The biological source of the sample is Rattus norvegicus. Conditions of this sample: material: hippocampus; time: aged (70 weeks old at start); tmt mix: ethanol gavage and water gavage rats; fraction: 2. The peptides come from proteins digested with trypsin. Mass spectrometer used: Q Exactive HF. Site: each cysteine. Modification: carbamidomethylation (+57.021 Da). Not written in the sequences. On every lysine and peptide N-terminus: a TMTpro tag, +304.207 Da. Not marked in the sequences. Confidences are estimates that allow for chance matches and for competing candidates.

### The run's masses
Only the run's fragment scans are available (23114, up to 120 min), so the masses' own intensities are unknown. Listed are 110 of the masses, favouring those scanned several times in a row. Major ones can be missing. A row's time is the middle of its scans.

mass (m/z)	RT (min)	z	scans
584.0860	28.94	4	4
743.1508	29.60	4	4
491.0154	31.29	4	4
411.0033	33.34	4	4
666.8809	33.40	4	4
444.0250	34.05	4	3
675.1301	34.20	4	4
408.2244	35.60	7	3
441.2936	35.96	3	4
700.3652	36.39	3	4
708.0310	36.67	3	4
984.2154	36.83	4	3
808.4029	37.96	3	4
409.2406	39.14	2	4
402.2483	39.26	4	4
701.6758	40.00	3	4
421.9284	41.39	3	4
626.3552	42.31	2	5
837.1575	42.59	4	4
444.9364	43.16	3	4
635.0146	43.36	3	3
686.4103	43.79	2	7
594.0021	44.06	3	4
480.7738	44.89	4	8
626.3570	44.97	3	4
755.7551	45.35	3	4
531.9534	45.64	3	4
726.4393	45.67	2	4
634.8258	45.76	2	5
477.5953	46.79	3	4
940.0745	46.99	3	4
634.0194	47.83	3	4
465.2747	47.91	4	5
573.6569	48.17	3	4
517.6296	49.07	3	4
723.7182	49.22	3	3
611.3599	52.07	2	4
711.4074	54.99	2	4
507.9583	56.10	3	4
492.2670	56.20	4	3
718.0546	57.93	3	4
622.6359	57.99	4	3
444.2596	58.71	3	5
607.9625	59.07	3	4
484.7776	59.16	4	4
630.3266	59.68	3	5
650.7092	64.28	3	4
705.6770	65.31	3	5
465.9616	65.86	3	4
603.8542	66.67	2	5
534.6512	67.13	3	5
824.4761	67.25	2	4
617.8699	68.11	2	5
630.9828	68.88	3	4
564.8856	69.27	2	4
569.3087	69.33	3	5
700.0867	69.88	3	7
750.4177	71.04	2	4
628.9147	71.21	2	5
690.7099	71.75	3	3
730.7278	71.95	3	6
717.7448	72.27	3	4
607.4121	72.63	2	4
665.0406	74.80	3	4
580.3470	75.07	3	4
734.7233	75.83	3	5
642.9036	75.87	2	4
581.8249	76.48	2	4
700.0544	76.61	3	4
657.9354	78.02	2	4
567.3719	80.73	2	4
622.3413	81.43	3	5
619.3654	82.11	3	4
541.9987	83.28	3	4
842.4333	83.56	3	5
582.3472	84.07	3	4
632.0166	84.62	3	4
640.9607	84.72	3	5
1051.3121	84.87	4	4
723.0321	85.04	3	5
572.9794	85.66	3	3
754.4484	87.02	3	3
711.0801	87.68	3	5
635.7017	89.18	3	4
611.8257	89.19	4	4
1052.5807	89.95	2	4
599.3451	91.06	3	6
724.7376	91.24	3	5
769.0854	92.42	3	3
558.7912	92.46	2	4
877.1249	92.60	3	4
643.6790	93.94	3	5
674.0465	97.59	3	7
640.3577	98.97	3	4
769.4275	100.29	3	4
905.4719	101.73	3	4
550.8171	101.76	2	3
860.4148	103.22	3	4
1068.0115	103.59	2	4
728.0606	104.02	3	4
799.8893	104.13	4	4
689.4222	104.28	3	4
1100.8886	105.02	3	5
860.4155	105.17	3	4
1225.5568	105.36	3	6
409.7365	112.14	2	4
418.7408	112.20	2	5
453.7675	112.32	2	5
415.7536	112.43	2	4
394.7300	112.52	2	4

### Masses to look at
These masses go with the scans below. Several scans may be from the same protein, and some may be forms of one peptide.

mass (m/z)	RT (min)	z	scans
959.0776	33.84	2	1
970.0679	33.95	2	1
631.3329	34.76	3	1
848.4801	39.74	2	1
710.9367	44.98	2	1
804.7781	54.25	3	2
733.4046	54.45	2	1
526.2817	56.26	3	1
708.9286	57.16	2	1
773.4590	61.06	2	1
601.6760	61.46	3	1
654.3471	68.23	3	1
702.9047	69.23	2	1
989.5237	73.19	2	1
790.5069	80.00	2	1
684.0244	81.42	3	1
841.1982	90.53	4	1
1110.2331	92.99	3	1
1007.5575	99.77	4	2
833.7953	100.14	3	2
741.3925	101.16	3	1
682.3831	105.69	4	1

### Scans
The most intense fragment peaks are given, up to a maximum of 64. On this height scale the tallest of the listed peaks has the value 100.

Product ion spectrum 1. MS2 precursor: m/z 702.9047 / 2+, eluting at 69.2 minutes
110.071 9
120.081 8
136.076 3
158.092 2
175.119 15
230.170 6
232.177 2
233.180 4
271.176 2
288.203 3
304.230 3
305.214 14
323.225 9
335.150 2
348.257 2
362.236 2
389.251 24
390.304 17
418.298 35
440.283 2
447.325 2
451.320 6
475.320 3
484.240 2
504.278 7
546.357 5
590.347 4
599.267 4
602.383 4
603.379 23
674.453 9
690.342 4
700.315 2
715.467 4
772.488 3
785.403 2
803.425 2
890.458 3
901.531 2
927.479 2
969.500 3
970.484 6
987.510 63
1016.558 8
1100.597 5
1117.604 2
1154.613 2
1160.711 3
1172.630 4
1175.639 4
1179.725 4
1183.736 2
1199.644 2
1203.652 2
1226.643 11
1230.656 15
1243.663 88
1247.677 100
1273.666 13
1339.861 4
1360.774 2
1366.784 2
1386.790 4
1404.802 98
Possible sequences:
1. LPSLGEDTLR 0.99
Fragment annotation: 175.119 y1; 288.203 y2; 389.251 y3; 504.278 y4; 690.342 y6; 803.425 y7; 890.458 y8; 987.510 y9; 418.298 b1; 602.383 b3; 715.467 b4; 772.488 b5; 901.531 b6; 1016.558 b7; 1117.604 b8; 158.092 y1-NH3; 271.176 y2-NH3; 969.500 y9-H2O; 970.484 y9-NH3; 390.304 a1; 1404.802 precursor; 484.240 internal PSLGE; 599.267 internal PSLGED; 305.214 whole tag

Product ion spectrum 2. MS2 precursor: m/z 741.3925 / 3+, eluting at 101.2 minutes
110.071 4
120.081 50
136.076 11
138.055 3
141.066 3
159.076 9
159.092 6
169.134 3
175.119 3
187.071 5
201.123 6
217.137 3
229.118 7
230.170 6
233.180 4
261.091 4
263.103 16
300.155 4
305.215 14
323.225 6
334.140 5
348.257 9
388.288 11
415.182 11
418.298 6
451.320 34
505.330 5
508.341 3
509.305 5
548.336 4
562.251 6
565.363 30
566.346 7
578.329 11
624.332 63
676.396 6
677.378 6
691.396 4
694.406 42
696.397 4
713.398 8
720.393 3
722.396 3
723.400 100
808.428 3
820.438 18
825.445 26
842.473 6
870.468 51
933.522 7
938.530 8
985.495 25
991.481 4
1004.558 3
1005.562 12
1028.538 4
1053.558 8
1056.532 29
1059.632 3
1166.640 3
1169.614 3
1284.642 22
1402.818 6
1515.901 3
Possible sequences:
1. GFDVFN(deam)ALDLMENK 0.99
Fragment annotation: 451.320 y1; 565.363 y2; 694.406 y3; 825.445 y4; 938.530 y5; 1053.558 y6; 1166.640 y7; 509.305 b2; 624.332 b3; 723.400 b4; 870.468 b5; 985.495 b6; 1056.532 b7; 1169.614 b8; 1284.642 b9; 548.336 y2-NH3; 676.396 y3-H2O; 677.378 y3-NH3; 842.473 a5; 1028.538 a7; 159.076 internal N(deam)A-CO; 187.071 internal N(deam)A; 201.123 internal LD-CO; 229.118 internal LD; 261.091 internal ME; 263.103 internal FD; 300.155 internal N(deam)AL; 334.140 internal FN(deam)A; 415.182 internal N(deam)ALD; 120.081 immonium F; 305.215 whole tag

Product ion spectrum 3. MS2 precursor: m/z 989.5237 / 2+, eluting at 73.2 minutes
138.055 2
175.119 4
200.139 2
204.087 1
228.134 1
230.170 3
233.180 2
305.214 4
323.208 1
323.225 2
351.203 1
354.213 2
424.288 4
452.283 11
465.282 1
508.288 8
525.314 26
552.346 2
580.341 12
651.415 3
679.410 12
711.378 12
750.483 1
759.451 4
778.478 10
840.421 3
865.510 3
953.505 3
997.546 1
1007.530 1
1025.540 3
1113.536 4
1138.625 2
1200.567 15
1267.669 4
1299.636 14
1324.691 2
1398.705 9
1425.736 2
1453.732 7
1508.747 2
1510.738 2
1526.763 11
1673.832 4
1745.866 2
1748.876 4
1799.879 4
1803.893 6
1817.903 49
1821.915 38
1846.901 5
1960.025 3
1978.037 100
Possible sequences:
1. FQVVSCIEGEPGPVR 0.99
Fragment annotation: 175.119 y1; 525.314 y5; 711.378 y7; 840.421 y8; 953.505 y9; 1113.536 y10; 1200.567 y11; 1299.636 y12; 1398.705 y13; 1526.763 y14; 452.283 b1; 580.341 b2; 679.410 b3; 778.478 b4; 865.510 b5; 1025.540 b6; 1138.625 b7; 1267.669 b8; 1324.691 b9; 1453.732 b10; 354.213 y3-NH3; 508.288 y5-NH3; 1508.747 y14-H2O; 1007.530 b6-H2O; 424.288 a1; 552.346 a2; 651.415 a3; 750.483 a4; 997.546 a6; 1425.736 a10; 1978.037 precursor; 200.139 internal QV-CO; 228.134 internal QV; 351.203 internal PGPV; 305.214 whole tag

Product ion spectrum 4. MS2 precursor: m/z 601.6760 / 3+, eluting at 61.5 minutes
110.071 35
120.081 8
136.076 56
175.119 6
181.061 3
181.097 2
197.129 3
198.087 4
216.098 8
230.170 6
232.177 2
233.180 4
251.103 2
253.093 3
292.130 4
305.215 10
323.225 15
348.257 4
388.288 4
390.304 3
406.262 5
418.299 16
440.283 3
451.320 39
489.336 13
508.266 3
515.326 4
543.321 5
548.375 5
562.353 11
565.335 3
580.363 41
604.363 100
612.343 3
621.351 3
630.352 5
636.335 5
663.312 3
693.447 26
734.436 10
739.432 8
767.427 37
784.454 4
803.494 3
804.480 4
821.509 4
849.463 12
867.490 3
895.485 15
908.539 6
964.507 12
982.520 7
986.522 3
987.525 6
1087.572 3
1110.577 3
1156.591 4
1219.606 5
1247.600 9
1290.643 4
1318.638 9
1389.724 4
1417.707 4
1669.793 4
Possible sequences:
1. LADYQSQLEK 0.99
Fragment annotation: 451.320 y1; 580.363 y2; 693.447 y3; 821.509 y4; 908.539 y5; 418.299 b1; 489.336 b2; 604.363 b3; 767.427 b4; 895.485 b5; 982.520 b6; 1110.577 b7; 562.353 y2-H2O; 803.494 y4-H2O; 804.480 y4-NH3; 964.507 b6-H2O; 390.304 a1; 739.432 a4; 867.490 a5; 198.087 internal QS-H2O; 216.098 internal QS; 292.130 internal YQ; 136.076 immonium Y; 305.215 whole tag

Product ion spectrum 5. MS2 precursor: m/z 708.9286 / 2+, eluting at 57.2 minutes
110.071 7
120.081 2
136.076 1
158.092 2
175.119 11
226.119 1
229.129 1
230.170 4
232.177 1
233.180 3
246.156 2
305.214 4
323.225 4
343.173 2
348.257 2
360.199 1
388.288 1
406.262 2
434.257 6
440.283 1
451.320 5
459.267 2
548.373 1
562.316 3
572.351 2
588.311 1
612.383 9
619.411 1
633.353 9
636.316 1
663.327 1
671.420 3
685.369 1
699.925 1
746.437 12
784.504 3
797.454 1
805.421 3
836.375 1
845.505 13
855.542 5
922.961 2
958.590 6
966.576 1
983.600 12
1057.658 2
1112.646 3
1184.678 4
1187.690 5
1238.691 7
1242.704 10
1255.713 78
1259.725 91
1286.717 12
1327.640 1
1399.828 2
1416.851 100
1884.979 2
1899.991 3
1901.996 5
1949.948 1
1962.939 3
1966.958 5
Possible sequences:
1. EQAIVLVNAR 0.99
Fragment annotation: 175.119 y1; 246.156 y2; 360.199 y3; 459.267 y4; 572.351 y5; 671.420 y6; 784.504 y7; 855.542 y8; 983.600 y9; 434.257 b1; 562.316 b2; 633.353 b3; 746.437 b4; 845.505 b5; 958.590 b6; 1057.658 b7; 158.092 y1-NH3; 229.129 y2-NH3; 343.173 y3-NH3; 966.576 y9-NH3; 406.262 a1; 699.925 precursor-H2O 2+; 1416.851 precursor; 305.214 whole tag

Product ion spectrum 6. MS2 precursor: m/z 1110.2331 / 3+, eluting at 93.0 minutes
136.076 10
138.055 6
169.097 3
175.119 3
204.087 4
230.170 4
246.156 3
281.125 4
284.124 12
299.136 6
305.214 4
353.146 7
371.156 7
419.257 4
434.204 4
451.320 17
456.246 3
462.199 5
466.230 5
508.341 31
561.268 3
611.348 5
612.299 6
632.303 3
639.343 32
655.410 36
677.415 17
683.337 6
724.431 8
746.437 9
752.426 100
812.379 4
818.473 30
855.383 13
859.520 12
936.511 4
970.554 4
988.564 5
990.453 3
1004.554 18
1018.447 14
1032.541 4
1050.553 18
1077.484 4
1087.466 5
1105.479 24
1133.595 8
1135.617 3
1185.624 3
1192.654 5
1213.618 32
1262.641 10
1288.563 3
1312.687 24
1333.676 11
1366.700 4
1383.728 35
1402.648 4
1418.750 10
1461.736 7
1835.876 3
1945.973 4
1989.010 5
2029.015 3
Possible sequences:
1. NGYIPSNYVAPADSIQAEEWYFGK via the M+1 peak 0.99
Fragment annotation: 451.320 y1; 508.341 y2; 655.410 y3; 818.473 y4; 1004.554 y5; 1133.595 y6; 1262.641 y7; 1333.676 y8; 1461.736 y9; 419.257 b1; 639.343 b3; 752.426 b4; 936.511 b6; 1050.553 b7; 1213.618 b8; 1312.687 b9; 1383.728 b10; 1032.541 b7-H2O; 1366.700 b10-NH3; 611.348 a3; 724.431 a4; 1185.624 a8; 169.097 internal AP; 281.125 internal PSN-H2O; 284.124 internal PAD; 299.136 internal PSN; 371.156 internal PADS; 462.199 internal PSNY; 561.268 internal PSNYV; 612.299 internal PADSIQ; 632.303 internal PSNYVA; 136.076 immonium Y; 305.214 whole tag

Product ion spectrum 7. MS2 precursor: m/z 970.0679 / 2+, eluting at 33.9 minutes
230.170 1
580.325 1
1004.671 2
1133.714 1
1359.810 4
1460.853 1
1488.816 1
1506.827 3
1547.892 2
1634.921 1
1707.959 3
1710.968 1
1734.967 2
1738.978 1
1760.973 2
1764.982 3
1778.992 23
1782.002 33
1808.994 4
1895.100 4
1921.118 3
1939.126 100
Possible sequences:
1. SSTPEEVKK + a sodium ion in place of a proton (+21.982 Da) (site open) 0.40
2. another sequence or form 0.60
Fragment annotation: 1133.714 y4; 1359.810 y6; 1460.853 y7; 1547.892 y8; 580.325 b3; 1488.816 b8; 1939.126 precursor

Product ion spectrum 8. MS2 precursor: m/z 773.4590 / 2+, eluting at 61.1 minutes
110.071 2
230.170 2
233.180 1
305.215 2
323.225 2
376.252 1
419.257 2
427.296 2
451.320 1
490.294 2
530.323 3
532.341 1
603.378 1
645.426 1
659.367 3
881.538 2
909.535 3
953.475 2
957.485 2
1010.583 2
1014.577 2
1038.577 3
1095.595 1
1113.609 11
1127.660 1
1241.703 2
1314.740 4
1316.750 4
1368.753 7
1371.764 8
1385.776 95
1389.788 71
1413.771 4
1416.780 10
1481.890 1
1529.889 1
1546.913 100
Possible sequences:
1. NIILEEGK and a sodium ion in place of a proton (+21.982 Da), position not fixed by the fragments 0.40
2. another sequence or form 0.60
Fragment annotation: 451.320 y1; 1014.577 y6; 1127.660 y7; 419.257 b1; 532.341 b2; 645.426 b3; 909.535 b5; 1038.577 b6; 1095.595 b7; 881.538 a5; 1010.583 a6; 305.215 whole tag

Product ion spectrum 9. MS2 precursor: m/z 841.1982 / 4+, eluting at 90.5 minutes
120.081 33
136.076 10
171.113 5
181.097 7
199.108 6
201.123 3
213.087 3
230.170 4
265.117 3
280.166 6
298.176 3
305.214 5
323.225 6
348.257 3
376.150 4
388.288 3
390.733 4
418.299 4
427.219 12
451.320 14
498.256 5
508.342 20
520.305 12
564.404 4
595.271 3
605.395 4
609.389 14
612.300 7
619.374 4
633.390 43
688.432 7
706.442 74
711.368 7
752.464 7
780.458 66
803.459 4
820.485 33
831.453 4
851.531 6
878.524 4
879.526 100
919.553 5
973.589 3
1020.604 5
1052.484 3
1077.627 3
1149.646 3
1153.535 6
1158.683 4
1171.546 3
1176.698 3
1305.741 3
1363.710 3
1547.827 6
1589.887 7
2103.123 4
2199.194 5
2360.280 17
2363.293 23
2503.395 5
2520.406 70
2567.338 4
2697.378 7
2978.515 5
Possible sequences:
1. TNLFVPTVEANVETETYETVNPTGK 0.99
Fragment annotation: 451.320 y1; 508.342 y2; 609.389 y3; 706.442 y4; 820.485 y5; 919.553 y6; 1020.604 y7; 1149.646 y8; 520.305 b2; 633.390 b3; 780.458 b4; 879.526 b5; 1077.627 b7; 1176.698 b8; 1305.741 b9; 1589.887 b12; 688.432 y4-H2O; 803.459 y5-NH3; 1158.683 b8-H2O; 605.395 a3; 752.464 a4; 851.531 a5; 171.113 internal PT-CO; 181.097 internal PT-H2O; 199.108 internal PT; 201.123 internal TV; 265.117 internal TY; 280.166 internal VPT-H2O; 298.176 internal VPT; 427.219 internal PTVE; 498.256 internal PTVEA; 612.300 internal PTVEAN; 120.081 immonium F; 136.076 immonium Y; 305.214 whole tag

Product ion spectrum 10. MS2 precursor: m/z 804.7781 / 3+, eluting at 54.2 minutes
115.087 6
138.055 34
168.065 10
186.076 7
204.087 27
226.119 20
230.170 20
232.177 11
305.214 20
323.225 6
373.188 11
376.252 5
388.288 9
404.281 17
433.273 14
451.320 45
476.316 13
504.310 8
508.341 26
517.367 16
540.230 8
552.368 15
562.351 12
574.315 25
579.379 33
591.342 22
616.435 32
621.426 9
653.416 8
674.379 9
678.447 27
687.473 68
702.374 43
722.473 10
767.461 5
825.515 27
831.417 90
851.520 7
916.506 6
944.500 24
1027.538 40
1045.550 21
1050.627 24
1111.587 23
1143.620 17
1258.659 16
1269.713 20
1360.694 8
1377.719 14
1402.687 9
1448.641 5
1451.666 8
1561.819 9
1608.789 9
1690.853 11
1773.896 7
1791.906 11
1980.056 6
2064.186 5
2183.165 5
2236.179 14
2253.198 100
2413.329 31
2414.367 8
Possible sequences:
1. QASMKDYEETIGK 0.99
Fragment annotation: 451.320 y1; 508.341 y2; 621.426 y3; 722.473 y4; 851.520 y5; 1143.620 y7; 1258.659 y8; 1980.056 y12; 433.273 b1; 504.310 b2; 591.342 b3; 1269.713 b6; 1561.819 b8; 1690.853 b9; 1791.906 b10; 574.315 b3-NH3; 1773.896 b10-H2O; 476.316 a2; 305.214 whole tag

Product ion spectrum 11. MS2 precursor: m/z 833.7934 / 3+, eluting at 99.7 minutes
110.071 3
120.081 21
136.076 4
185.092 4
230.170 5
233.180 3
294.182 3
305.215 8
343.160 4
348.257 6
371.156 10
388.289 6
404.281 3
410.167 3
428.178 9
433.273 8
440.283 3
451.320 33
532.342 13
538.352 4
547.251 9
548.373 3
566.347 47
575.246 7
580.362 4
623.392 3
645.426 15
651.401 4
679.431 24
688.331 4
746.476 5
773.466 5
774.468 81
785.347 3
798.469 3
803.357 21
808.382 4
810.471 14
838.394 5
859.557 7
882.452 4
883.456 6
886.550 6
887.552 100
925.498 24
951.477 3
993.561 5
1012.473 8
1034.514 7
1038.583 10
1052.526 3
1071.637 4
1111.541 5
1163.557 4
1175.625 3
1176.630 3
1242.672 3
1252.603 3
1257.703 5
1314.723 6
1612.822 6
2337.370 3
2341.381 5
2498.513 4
Possible sequences:
1. QVLEIPSGEGFLDMIDK 0.99
Fragment annotation: 451.320 y1; 566.347 y2; 679.431 y3; 810.471 y4; 925.498 y5; 1038.583 y6; 1242.672 y8; 1612.822 y12; 433.273 b1; 532.342 b2; 645.426 b3; 774.468 b4; 887.552 b5; 1071.637 b7; 1257.703 b9; 1314.723 b10; 746.476 a4; 859.557 a5; 185.092 internal PS; 371.156 internal PSGE; 428.178 internal PSGEG; 575.246 internal PSGEGF; 120.081 immonium F; 305.215 whole tag

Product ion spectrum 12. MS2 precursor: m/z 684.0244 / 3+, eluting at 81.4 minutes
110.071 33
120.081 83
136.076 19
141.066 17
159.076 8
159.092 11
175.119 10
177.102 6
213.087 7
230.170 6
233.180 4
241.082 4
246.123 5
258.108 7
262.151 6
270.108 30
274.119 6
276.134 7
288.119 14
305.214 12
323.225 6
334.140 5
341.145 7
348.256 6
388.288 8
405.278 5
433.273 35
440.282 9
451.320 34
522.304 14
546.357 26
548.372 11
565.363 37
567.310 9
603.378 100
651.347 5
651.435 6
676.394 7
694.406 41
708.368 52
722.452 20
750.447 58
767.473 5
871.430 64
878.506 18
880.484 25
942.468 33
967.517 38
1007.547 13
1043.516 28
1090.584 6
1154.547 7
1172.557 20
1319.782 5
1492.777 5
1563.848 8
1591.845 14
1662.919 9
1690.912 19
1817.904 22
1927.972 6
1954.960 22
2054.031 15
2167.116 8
Possible sequences:
1. QLGFQETAYGEFLSR 0.99
Fragment annotation: 175.119 y1; 262.151 y2; 522.304 y4; 651.347 y5; 708.368 y6; 871.430 y7; 942.468 y8; 1043.516 y9; 1172.557 y10; 433.273 b1; 546.357 b2; 603.378 b3; 750.447 b4; 878.506 b5; 1007.547 b6; 1154.547 y10-H2O; 1090.584 b7-H2O; 405.278 a1; 722.452 a4; 258.108 internal QE; 276.134 internal FQ; 334.140 internal GEF; 120.081 immonium F; 136.076 immonium Y; 305.214 whole tag

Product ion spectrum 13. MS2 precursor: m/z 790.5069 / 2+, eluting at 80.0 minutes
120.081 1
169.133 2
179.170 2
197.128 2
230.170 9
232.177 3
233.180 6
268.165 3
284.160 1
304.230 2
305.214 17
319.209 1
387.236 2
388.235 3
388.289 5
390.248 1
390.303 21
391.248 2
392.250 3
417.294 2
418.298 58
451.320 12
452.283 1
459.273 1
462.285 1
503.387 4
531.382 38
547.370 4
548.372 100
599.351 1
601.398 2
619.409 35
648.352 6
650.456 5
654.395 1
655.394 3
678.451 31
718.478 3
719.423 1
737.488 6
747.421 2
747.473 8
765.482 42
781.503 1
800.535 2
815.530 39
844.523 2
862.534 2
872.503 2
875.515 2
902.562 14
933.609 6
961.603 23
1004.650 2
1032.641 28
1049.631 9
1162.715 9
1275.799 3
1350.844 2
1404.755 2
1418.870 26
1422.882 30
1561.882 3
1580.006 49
Possible sequences:
1. IIFSPVAPK 0.99
Fragment annotation: 451.320 y1; 548.372 y2; 619.409 y3; 718.478 y4; 815.530 y5; 902.562 y6; 1049.631 y7; 1162.715 y8; 418.298 b1; 531.382 b2; 678.451 b3; 765.482 b4; 862.534 b5; 961.603 b6; 1032.641 b7; 601.398 y3-H2O; 747.473 b4-H2O; 844.523 b5-H2O; 390.303 a1; 503.387 a2; 650.456 a3; 737.488 a4; 933.609 a6; 1004.650 a7; 781.503 precursor-H2O 2+; 1580.006 precursor; 169.133 internal PV-CO; 197.128 internal PV; 268.165 internal PVA; 284.160 internal SPV; 120.081 immonium F; 305.214 whole tag

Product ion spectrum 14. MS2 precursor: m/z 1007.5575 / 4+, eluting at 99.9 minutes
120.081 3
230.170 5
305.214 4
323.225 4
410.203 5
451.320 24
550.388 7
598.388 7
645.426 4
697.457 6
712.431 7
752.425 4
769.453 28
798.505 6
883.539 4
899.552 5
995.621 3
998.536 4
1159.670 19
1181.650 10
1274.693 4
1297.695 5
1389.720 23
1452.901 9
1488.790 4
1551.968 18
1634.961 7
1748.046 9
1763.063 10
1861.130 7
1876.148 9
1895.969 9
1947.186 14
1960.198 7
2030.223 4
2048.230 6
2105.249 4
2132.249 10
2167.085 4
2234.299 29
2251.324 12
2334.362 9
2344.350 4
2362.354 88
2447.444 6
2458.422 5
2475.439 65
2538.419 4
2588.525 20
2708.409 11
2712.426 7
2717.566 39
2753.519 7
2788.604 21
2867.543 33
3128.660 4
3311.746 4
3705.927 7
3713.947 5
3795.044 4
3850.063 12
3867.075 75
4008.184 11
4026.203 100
Possible sequences: none found

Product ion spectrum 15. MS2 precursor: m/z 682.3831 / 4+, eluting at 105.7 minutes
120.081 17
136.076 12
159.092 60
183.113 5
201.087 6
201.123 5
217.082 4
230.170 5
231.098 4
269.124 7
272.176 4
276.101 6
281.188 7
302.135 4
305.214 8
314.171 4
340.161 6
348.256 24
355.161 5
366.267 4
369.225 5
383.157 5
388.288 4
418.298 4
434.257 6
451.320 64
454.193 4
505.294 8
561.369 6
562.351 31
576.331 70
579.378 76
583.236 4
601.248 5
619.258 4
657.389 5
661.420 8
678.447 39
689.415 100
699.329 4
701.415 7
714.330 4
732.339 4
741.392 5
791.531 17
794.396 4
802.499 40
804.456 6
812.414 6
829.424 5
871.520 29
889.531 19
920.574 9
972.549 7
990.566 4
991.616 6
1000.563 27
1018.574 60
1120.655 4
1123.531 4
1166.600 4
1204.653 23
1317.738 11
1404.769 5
Possible sequences:
1. EAAILSEWLSTTEAELVQK 0.99
Fragment annotation: 451.320 y1; 579.378 y2; 678.447 y3; 791.531 y4; 920.574 y5; 991.616 y6; 1120.655 y7; 434.257 b1; 505.294 b2; 576.331 b3; 689.415 b4; 802.499 b5; 889.531 b6; 1018.574 b7; 1204.653 b8; 1317.738 b9; 1404.769 b10; 561.369 y2-H2O; 562.351 y2-NH3; 661.420 y3-NH3; 871.520 b6-H2O; 1000.563 b7-H2O; 183.113 internal LS-H2O; 201.087 internal EA; 201.123 internal LS; 217.082 internal SE; 231.098 internal TE; 302.135 internal TEA; 314.171 internal AEL; 159.092 immonium W; 305.214 whole tag

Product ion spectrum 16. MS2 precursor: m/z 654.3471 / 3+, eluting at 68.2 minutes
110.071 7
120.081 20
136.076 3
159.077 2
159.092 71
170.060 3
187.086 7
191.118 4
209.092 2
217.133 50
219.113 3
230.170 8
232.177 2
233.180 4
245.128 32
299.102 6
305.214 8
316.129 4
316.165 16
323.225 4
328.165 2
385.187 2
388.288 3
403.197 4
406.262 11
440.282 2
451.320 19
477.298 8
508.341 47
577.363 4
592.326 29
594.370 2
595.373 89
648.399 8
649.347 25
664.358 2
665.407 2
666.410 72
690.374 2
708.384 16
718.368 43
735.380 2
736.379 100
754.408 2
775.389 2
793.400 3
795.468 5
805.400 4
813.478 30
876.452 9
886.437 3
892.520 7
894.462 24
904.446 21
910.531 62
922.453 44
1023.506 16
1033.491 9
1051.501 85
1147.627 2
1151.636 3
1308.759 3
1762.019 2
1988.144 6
Possible sequences:
1. TADGSWEPFASGK 0.99
Fragment annotation: 451.320 y1; 508.341 y2; 595.373 y3; 666.410 y4; 813.478 y5; 910.531 y6; 406.262 b1; 477.298 b2; 592.326 b3; 649.347 b4; 736.379 b5; 922.453 b6; 1051.501 b7; 577.363 y3-H2O; 648.399 y4-H2O; 795.468 y5-H2O; 892.520 y6-H2O; 718.368 b5-H2O; 904.446 b6-H2O; 1033.491 b7-H2O; 708.384 a5; 894.462 a6; 1023.506 a7; 159.077 internal AS; 191.118 internal FA-CO; 217.133 internal PF-CO; 219.113 internal FA; 245.128 internal PF; 316.129 internal WE; 316.165 internal PFA; 403.197 internal PFAS; 120.081 immonium F; 159.092 immonium W; 305.214 whole tag

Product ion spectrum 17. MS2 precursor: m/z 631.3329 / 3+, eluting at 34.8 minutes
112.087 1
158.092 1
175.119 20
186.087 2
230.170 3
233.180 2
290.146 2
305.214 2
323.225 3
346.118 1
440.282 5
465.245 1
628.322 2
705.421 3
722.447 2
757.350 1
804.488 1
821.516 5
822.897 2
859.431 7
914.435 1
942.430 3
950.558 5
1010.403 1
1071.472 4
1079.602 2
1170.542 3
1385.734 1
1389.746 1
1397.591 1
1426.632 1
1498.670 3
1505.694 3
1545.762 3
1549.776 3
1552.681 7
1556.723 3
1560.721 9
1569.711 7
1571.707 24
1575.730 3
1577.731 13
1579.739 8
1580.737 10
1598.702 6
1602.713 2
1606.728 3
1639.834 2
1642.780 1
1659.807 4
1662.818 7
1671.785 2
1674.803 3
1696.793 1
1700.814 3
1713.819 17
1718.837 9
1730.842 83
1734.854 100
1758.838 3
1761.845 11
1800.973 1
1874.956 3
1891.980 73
Possible sequences:
1. ANCYEEVKDR 0.90
Fragment annotation: 175.119 y1; 290.146 y2; 722.447 y3; 821.516 y4; 950.558 y5; 1079.602 y6; 942.430 b5; 1071.472 b6; 1170.542 b7; 859.431 b9 2+; 158.092 y1-NH3; 705.421 y3-NH3; 804.488 y4-NH3; 914.435 a5; 1891.980 precursor; 112.087 immonium R-NH3; 305.214 whole tag

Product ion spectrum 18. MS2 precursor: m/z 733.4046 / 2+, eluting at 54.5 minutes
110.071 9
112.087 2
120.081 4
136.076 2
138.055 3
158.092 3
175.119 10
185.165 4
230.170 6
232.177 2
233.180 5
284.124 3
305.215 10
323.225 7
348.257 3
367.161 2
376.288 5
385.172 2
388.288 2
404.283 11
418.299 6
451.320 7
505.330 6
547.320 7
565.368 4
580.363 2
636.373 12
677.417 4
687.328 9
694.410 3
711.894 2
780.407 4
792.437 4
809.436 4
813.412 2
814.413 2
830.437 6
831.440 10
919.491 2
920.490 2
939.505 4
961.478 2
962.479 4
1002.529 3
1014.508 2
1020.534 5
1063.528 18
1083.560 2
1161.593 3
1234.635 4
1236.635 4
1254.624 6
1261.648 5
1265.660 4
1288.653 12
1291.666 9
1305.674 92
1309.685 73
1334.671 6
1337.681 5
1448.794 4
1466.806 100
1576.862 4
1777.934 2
Possible sequences:
1. VTMPGETLASR 0.85
2. another sequence or form 0.15
Fragment annotation: 175.119 y1; 547.320 y5; 830.437 y8; 961.478 y9; 404.283 b1; 505.330 b2; 636.373 b3; 919.491 b6; 1020.534 b7; 158.092 y1-NH3; 813.412 y8-NH3; 1002.529 b7-H2O; 376.288 a1; 112.087 immonium R-NH3; 305.215 whole tag; 920.490 b6 isotope

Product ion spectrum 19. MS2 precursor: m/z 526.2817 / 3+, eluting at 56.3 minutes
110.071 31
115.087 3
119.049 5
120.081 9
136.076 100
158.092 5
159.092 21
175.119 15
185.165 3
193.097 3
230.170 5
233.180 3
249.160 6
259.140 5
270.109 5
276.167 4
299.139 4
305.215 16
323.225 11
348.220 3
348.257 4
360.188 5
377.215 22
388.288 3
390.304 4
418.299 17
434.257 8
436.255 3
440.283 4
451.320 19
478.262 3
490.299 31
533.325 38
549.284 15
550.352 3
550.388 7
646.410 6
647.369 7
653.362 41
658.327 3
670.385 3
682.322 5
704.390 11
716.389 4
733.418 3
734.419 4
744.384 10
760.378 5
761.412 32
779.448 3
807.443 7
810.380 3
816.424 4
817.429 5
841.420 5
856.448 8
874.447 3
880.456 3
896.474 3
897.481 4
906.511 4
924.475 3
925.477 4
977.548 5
Possible sequences:
1. LDNGGYYITTR 0.99
Fragment annotation: 175.119 y1; 276.167 y2; 377.215 y3; 490.299 y4; 653.362 y5; 816.424 y6; 418.299 b1; 533.325 b2; 647.369 b3; 704.390 b4; 761.412 b5; 924.475 b6; 158.092 y1-NH3; 259.140 y2-NH3; 360.188 y3-NH3; 744.384 b5-NH3; 390.304 a1; 733.418 a5; 896.474 a6; 136.076 immonium Y; 305.215 whole tag

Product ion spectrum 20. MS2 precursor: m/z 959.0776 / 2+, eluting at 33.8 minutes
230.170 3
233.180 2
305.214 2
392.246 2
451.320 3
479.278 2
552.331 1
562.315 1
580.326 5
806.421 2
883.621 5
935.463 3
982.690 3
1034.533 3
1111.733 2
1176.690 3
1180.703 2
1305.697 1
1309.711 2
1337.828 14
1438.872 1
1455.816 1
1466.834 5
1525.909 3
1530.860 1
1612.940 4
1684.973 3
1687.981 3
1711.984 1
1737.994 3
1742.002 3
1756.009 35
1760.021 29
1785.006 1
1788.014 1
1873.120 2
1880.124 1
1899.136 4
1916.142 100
Possible sequences:
1. SSTPEEVKK 0.99
Fragment annotation: 451.320 y1; 883.621 y2; 982.690 y3; 1111.733 y4; 1337.828 y6; 1438.872 y7; 1525.909 y8; 392.246 b1; 479.278 b2; 580.326 b3; 806.421 b5; 935.463 b6; 1034.533 b7; 1466.834 b8; 562.315 b3-H2O; 552.331 a3; 305.214 whole tag

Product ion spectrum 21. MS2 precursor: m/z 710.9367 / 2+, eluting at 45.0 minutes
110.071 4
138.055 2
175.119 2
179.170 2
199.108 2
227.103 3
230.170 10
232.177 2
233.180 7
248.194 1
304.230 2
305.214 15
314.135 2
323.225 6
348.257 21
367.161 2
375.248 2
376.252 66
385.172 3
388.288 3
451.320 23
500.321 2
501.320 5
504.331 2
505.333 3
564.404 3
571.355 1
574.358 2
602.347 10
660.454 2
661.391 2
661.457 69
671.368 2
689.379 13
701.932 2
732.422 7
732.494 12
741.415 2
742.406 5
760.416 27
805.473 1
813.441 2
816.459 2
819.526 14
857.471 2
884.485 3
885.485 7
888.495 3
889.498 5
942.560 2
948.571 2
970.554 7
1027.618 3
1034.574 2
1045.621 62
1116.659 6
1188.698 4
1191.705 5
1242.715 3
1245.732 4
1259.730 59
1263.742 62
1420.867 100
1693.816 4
Possible sequences:
1. APESAPLK 0.99
Fragment annotation: 451.320 y1; 564.404 y2; 661.457 y3; 732.494 y4; 819.526 y5; 948.571 y6; 1045.621 y7; 376.252 b1; 602.347 b3; 689.379 b4; 760.416 b5; 857.471 b6; 970.554 b7; 1027.618 y7-H2O; 671.368 b4-H2O; 742.406 b5-H2O; 348.257 a1; 574.358 a3; 732.422 a5; 942.560 a7; 701.932 precursor-H2O 2+; 1420.867 precursor; 199.108 internal PE-CO; 227.103 internal PE; 314.135 internal PES; 385.172 internal PESA; 305.214 whole tag

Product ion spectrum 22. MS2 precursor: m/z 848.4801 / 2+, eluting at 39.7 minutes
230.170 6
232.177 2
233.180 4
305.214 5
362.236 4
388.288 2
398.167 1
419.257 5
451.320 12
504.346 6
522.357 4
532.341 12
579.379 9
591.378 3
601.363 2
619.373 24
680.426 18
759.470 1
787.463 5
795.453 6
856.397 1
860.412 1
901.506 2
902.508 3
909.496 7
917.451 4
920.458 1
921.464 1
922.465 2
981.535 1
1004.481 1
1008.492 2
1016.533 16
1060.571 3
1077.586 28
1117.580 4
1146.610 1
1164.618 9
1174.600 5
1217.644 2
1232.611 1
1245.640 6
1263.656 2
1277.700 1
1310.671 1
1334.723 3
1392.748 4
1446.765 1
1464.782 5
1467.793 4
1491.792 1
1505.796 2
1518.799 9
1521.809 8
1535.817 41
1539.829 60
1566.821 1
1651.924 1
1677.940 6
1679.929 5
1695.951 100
Possible sequences:
1. GGLSPANDTGAK 0.99
Fragment annotation: 451.320 y1; 522.357 y2; 579.379 y3; 680.426 y4; 795.453 y5; 909.496 y6; 1077.586 y8; 1164.618 y9; 1277.700 y10; 1334.723 y11; 362.236 b1; 419.257 b2; 532.341 b3; 619.373 b4; 787.463 b6; 901.506 b7; 1016.533 b8; 1117.580 b9; 1174.600 b10; 1245.640 b11; 1146.610 y9-H2O; 601.363 b4-H2O; 504.346 a3; 591.378 a4; 759.470 a6; 1217.644 a11; 1695.951 precursor; 398.167 internal PAND; 305.214 whole tag; 902.508 b7 isotope

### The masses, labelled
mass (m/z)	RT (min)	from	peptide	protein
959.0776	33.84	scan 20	SSTPEEVKK	Cfl1
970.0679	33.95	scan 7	SSTPEEVKK with a sodium ion in place of a proton (+21.982 Da) (unlocalised) (only a guess)	Cfl1, if the peptide is right
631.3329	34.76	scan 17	ANCYEEVKDR	Cfl1
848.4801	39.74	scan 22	GGLSPANDTGAK	Nmt1
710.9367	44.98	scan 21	APESAPLK	Cfl1
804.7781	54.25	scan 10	QASMKDYEETIGK	Aldh7a1
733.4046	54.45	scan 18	VTMPGETLASR	Ogt
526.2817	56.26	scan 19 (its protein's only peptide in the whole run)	LDNGGYYITTR	Yes1 (or a close relative) (rests on one peptide)
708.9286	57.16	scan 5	EQAIVLVNAR	Utrn
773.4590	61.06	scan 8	NIILEEGK, carrying a sodium ion in place of a proton (+21.982 Da) at an undetermined site (only a guess)	Cfl1, if the peptide is right
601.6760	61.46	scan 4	LADYQSQLEK	Utrn
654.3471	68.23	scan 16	TADGSWEPFASGK	Ttr
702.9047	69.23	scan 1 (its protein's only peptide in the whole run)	LPSLGEDTLR	Lrfn2 (rests on one peptide)
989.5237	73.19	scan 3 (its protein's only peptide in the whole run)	FQVVSCIEGEPGPVR	Katnb1 (rests on one peptide)
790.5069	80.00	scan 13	IIFSPVAPK	Ogt
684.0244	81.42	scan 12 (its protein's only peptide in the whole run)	QLGFQETAYGEFLSR	Gapvd1 (rests on one peptide)
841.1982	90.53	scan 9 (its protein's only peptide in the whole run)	TNLFVPTVEANVETETYETVNPTGK	Pcdh17 (rests on one peptide)
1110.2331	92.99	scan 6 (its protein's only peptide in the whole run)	NGYIPSNYVAPADSIQAEEWYFGK via the M+1 peak	Yes1 (rests on one peptide)
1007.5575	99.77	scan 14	unlabelled	-
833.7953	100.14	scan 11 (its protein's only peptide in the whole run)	QVLEIPSGEGFLDMIDK	Pdcl (rests on one peptide)
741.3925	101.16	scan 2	GFDVFN(deam)ALDLMENK	Nmt1
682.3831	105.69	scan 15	EAAILSEWLSTTEAELVQK	Utrn

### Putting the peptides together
- Scans 2 and 22: 2 peptides of Glycylpeptide N-tetradecanoyltransferase 1 (Nmt1, Q8K1Q0). These scans cover residues 44-55 and 446-459 of its 496 residues.
- Scans 4, 5 and 15: 3 peptides of Utrophin (Utrn, G3V7L1). These scans cover residues 1099-1108, 1552-1570 and 1709-1718 of its 3419 residues.
- Scans 6 and 19: 2 peptides of Tyrosine-protein kinase (Yes1, A0ABK0LHF5). These scans cover residues 137-160 and 215-225 of its 531 residues. 1 of the peptides could also come from a close relative.
- Scans 13 and 18: 2 peptides of UDP-N-acetylglucosamine--peptide N-acetylglucosaminyltransferase 110 kDa subunit (Ogt, P56558). These scans cover residues 890-898 and 934-944 of its 1036 residues.
- Scans 17, 20 and 21: 3 peptides of Cofilin-1 (Cfl1, P45592). These scans cover residues 23-31, 105-112 and 137-146 of its 166 residues. Scans 7 and 8 may belong here too.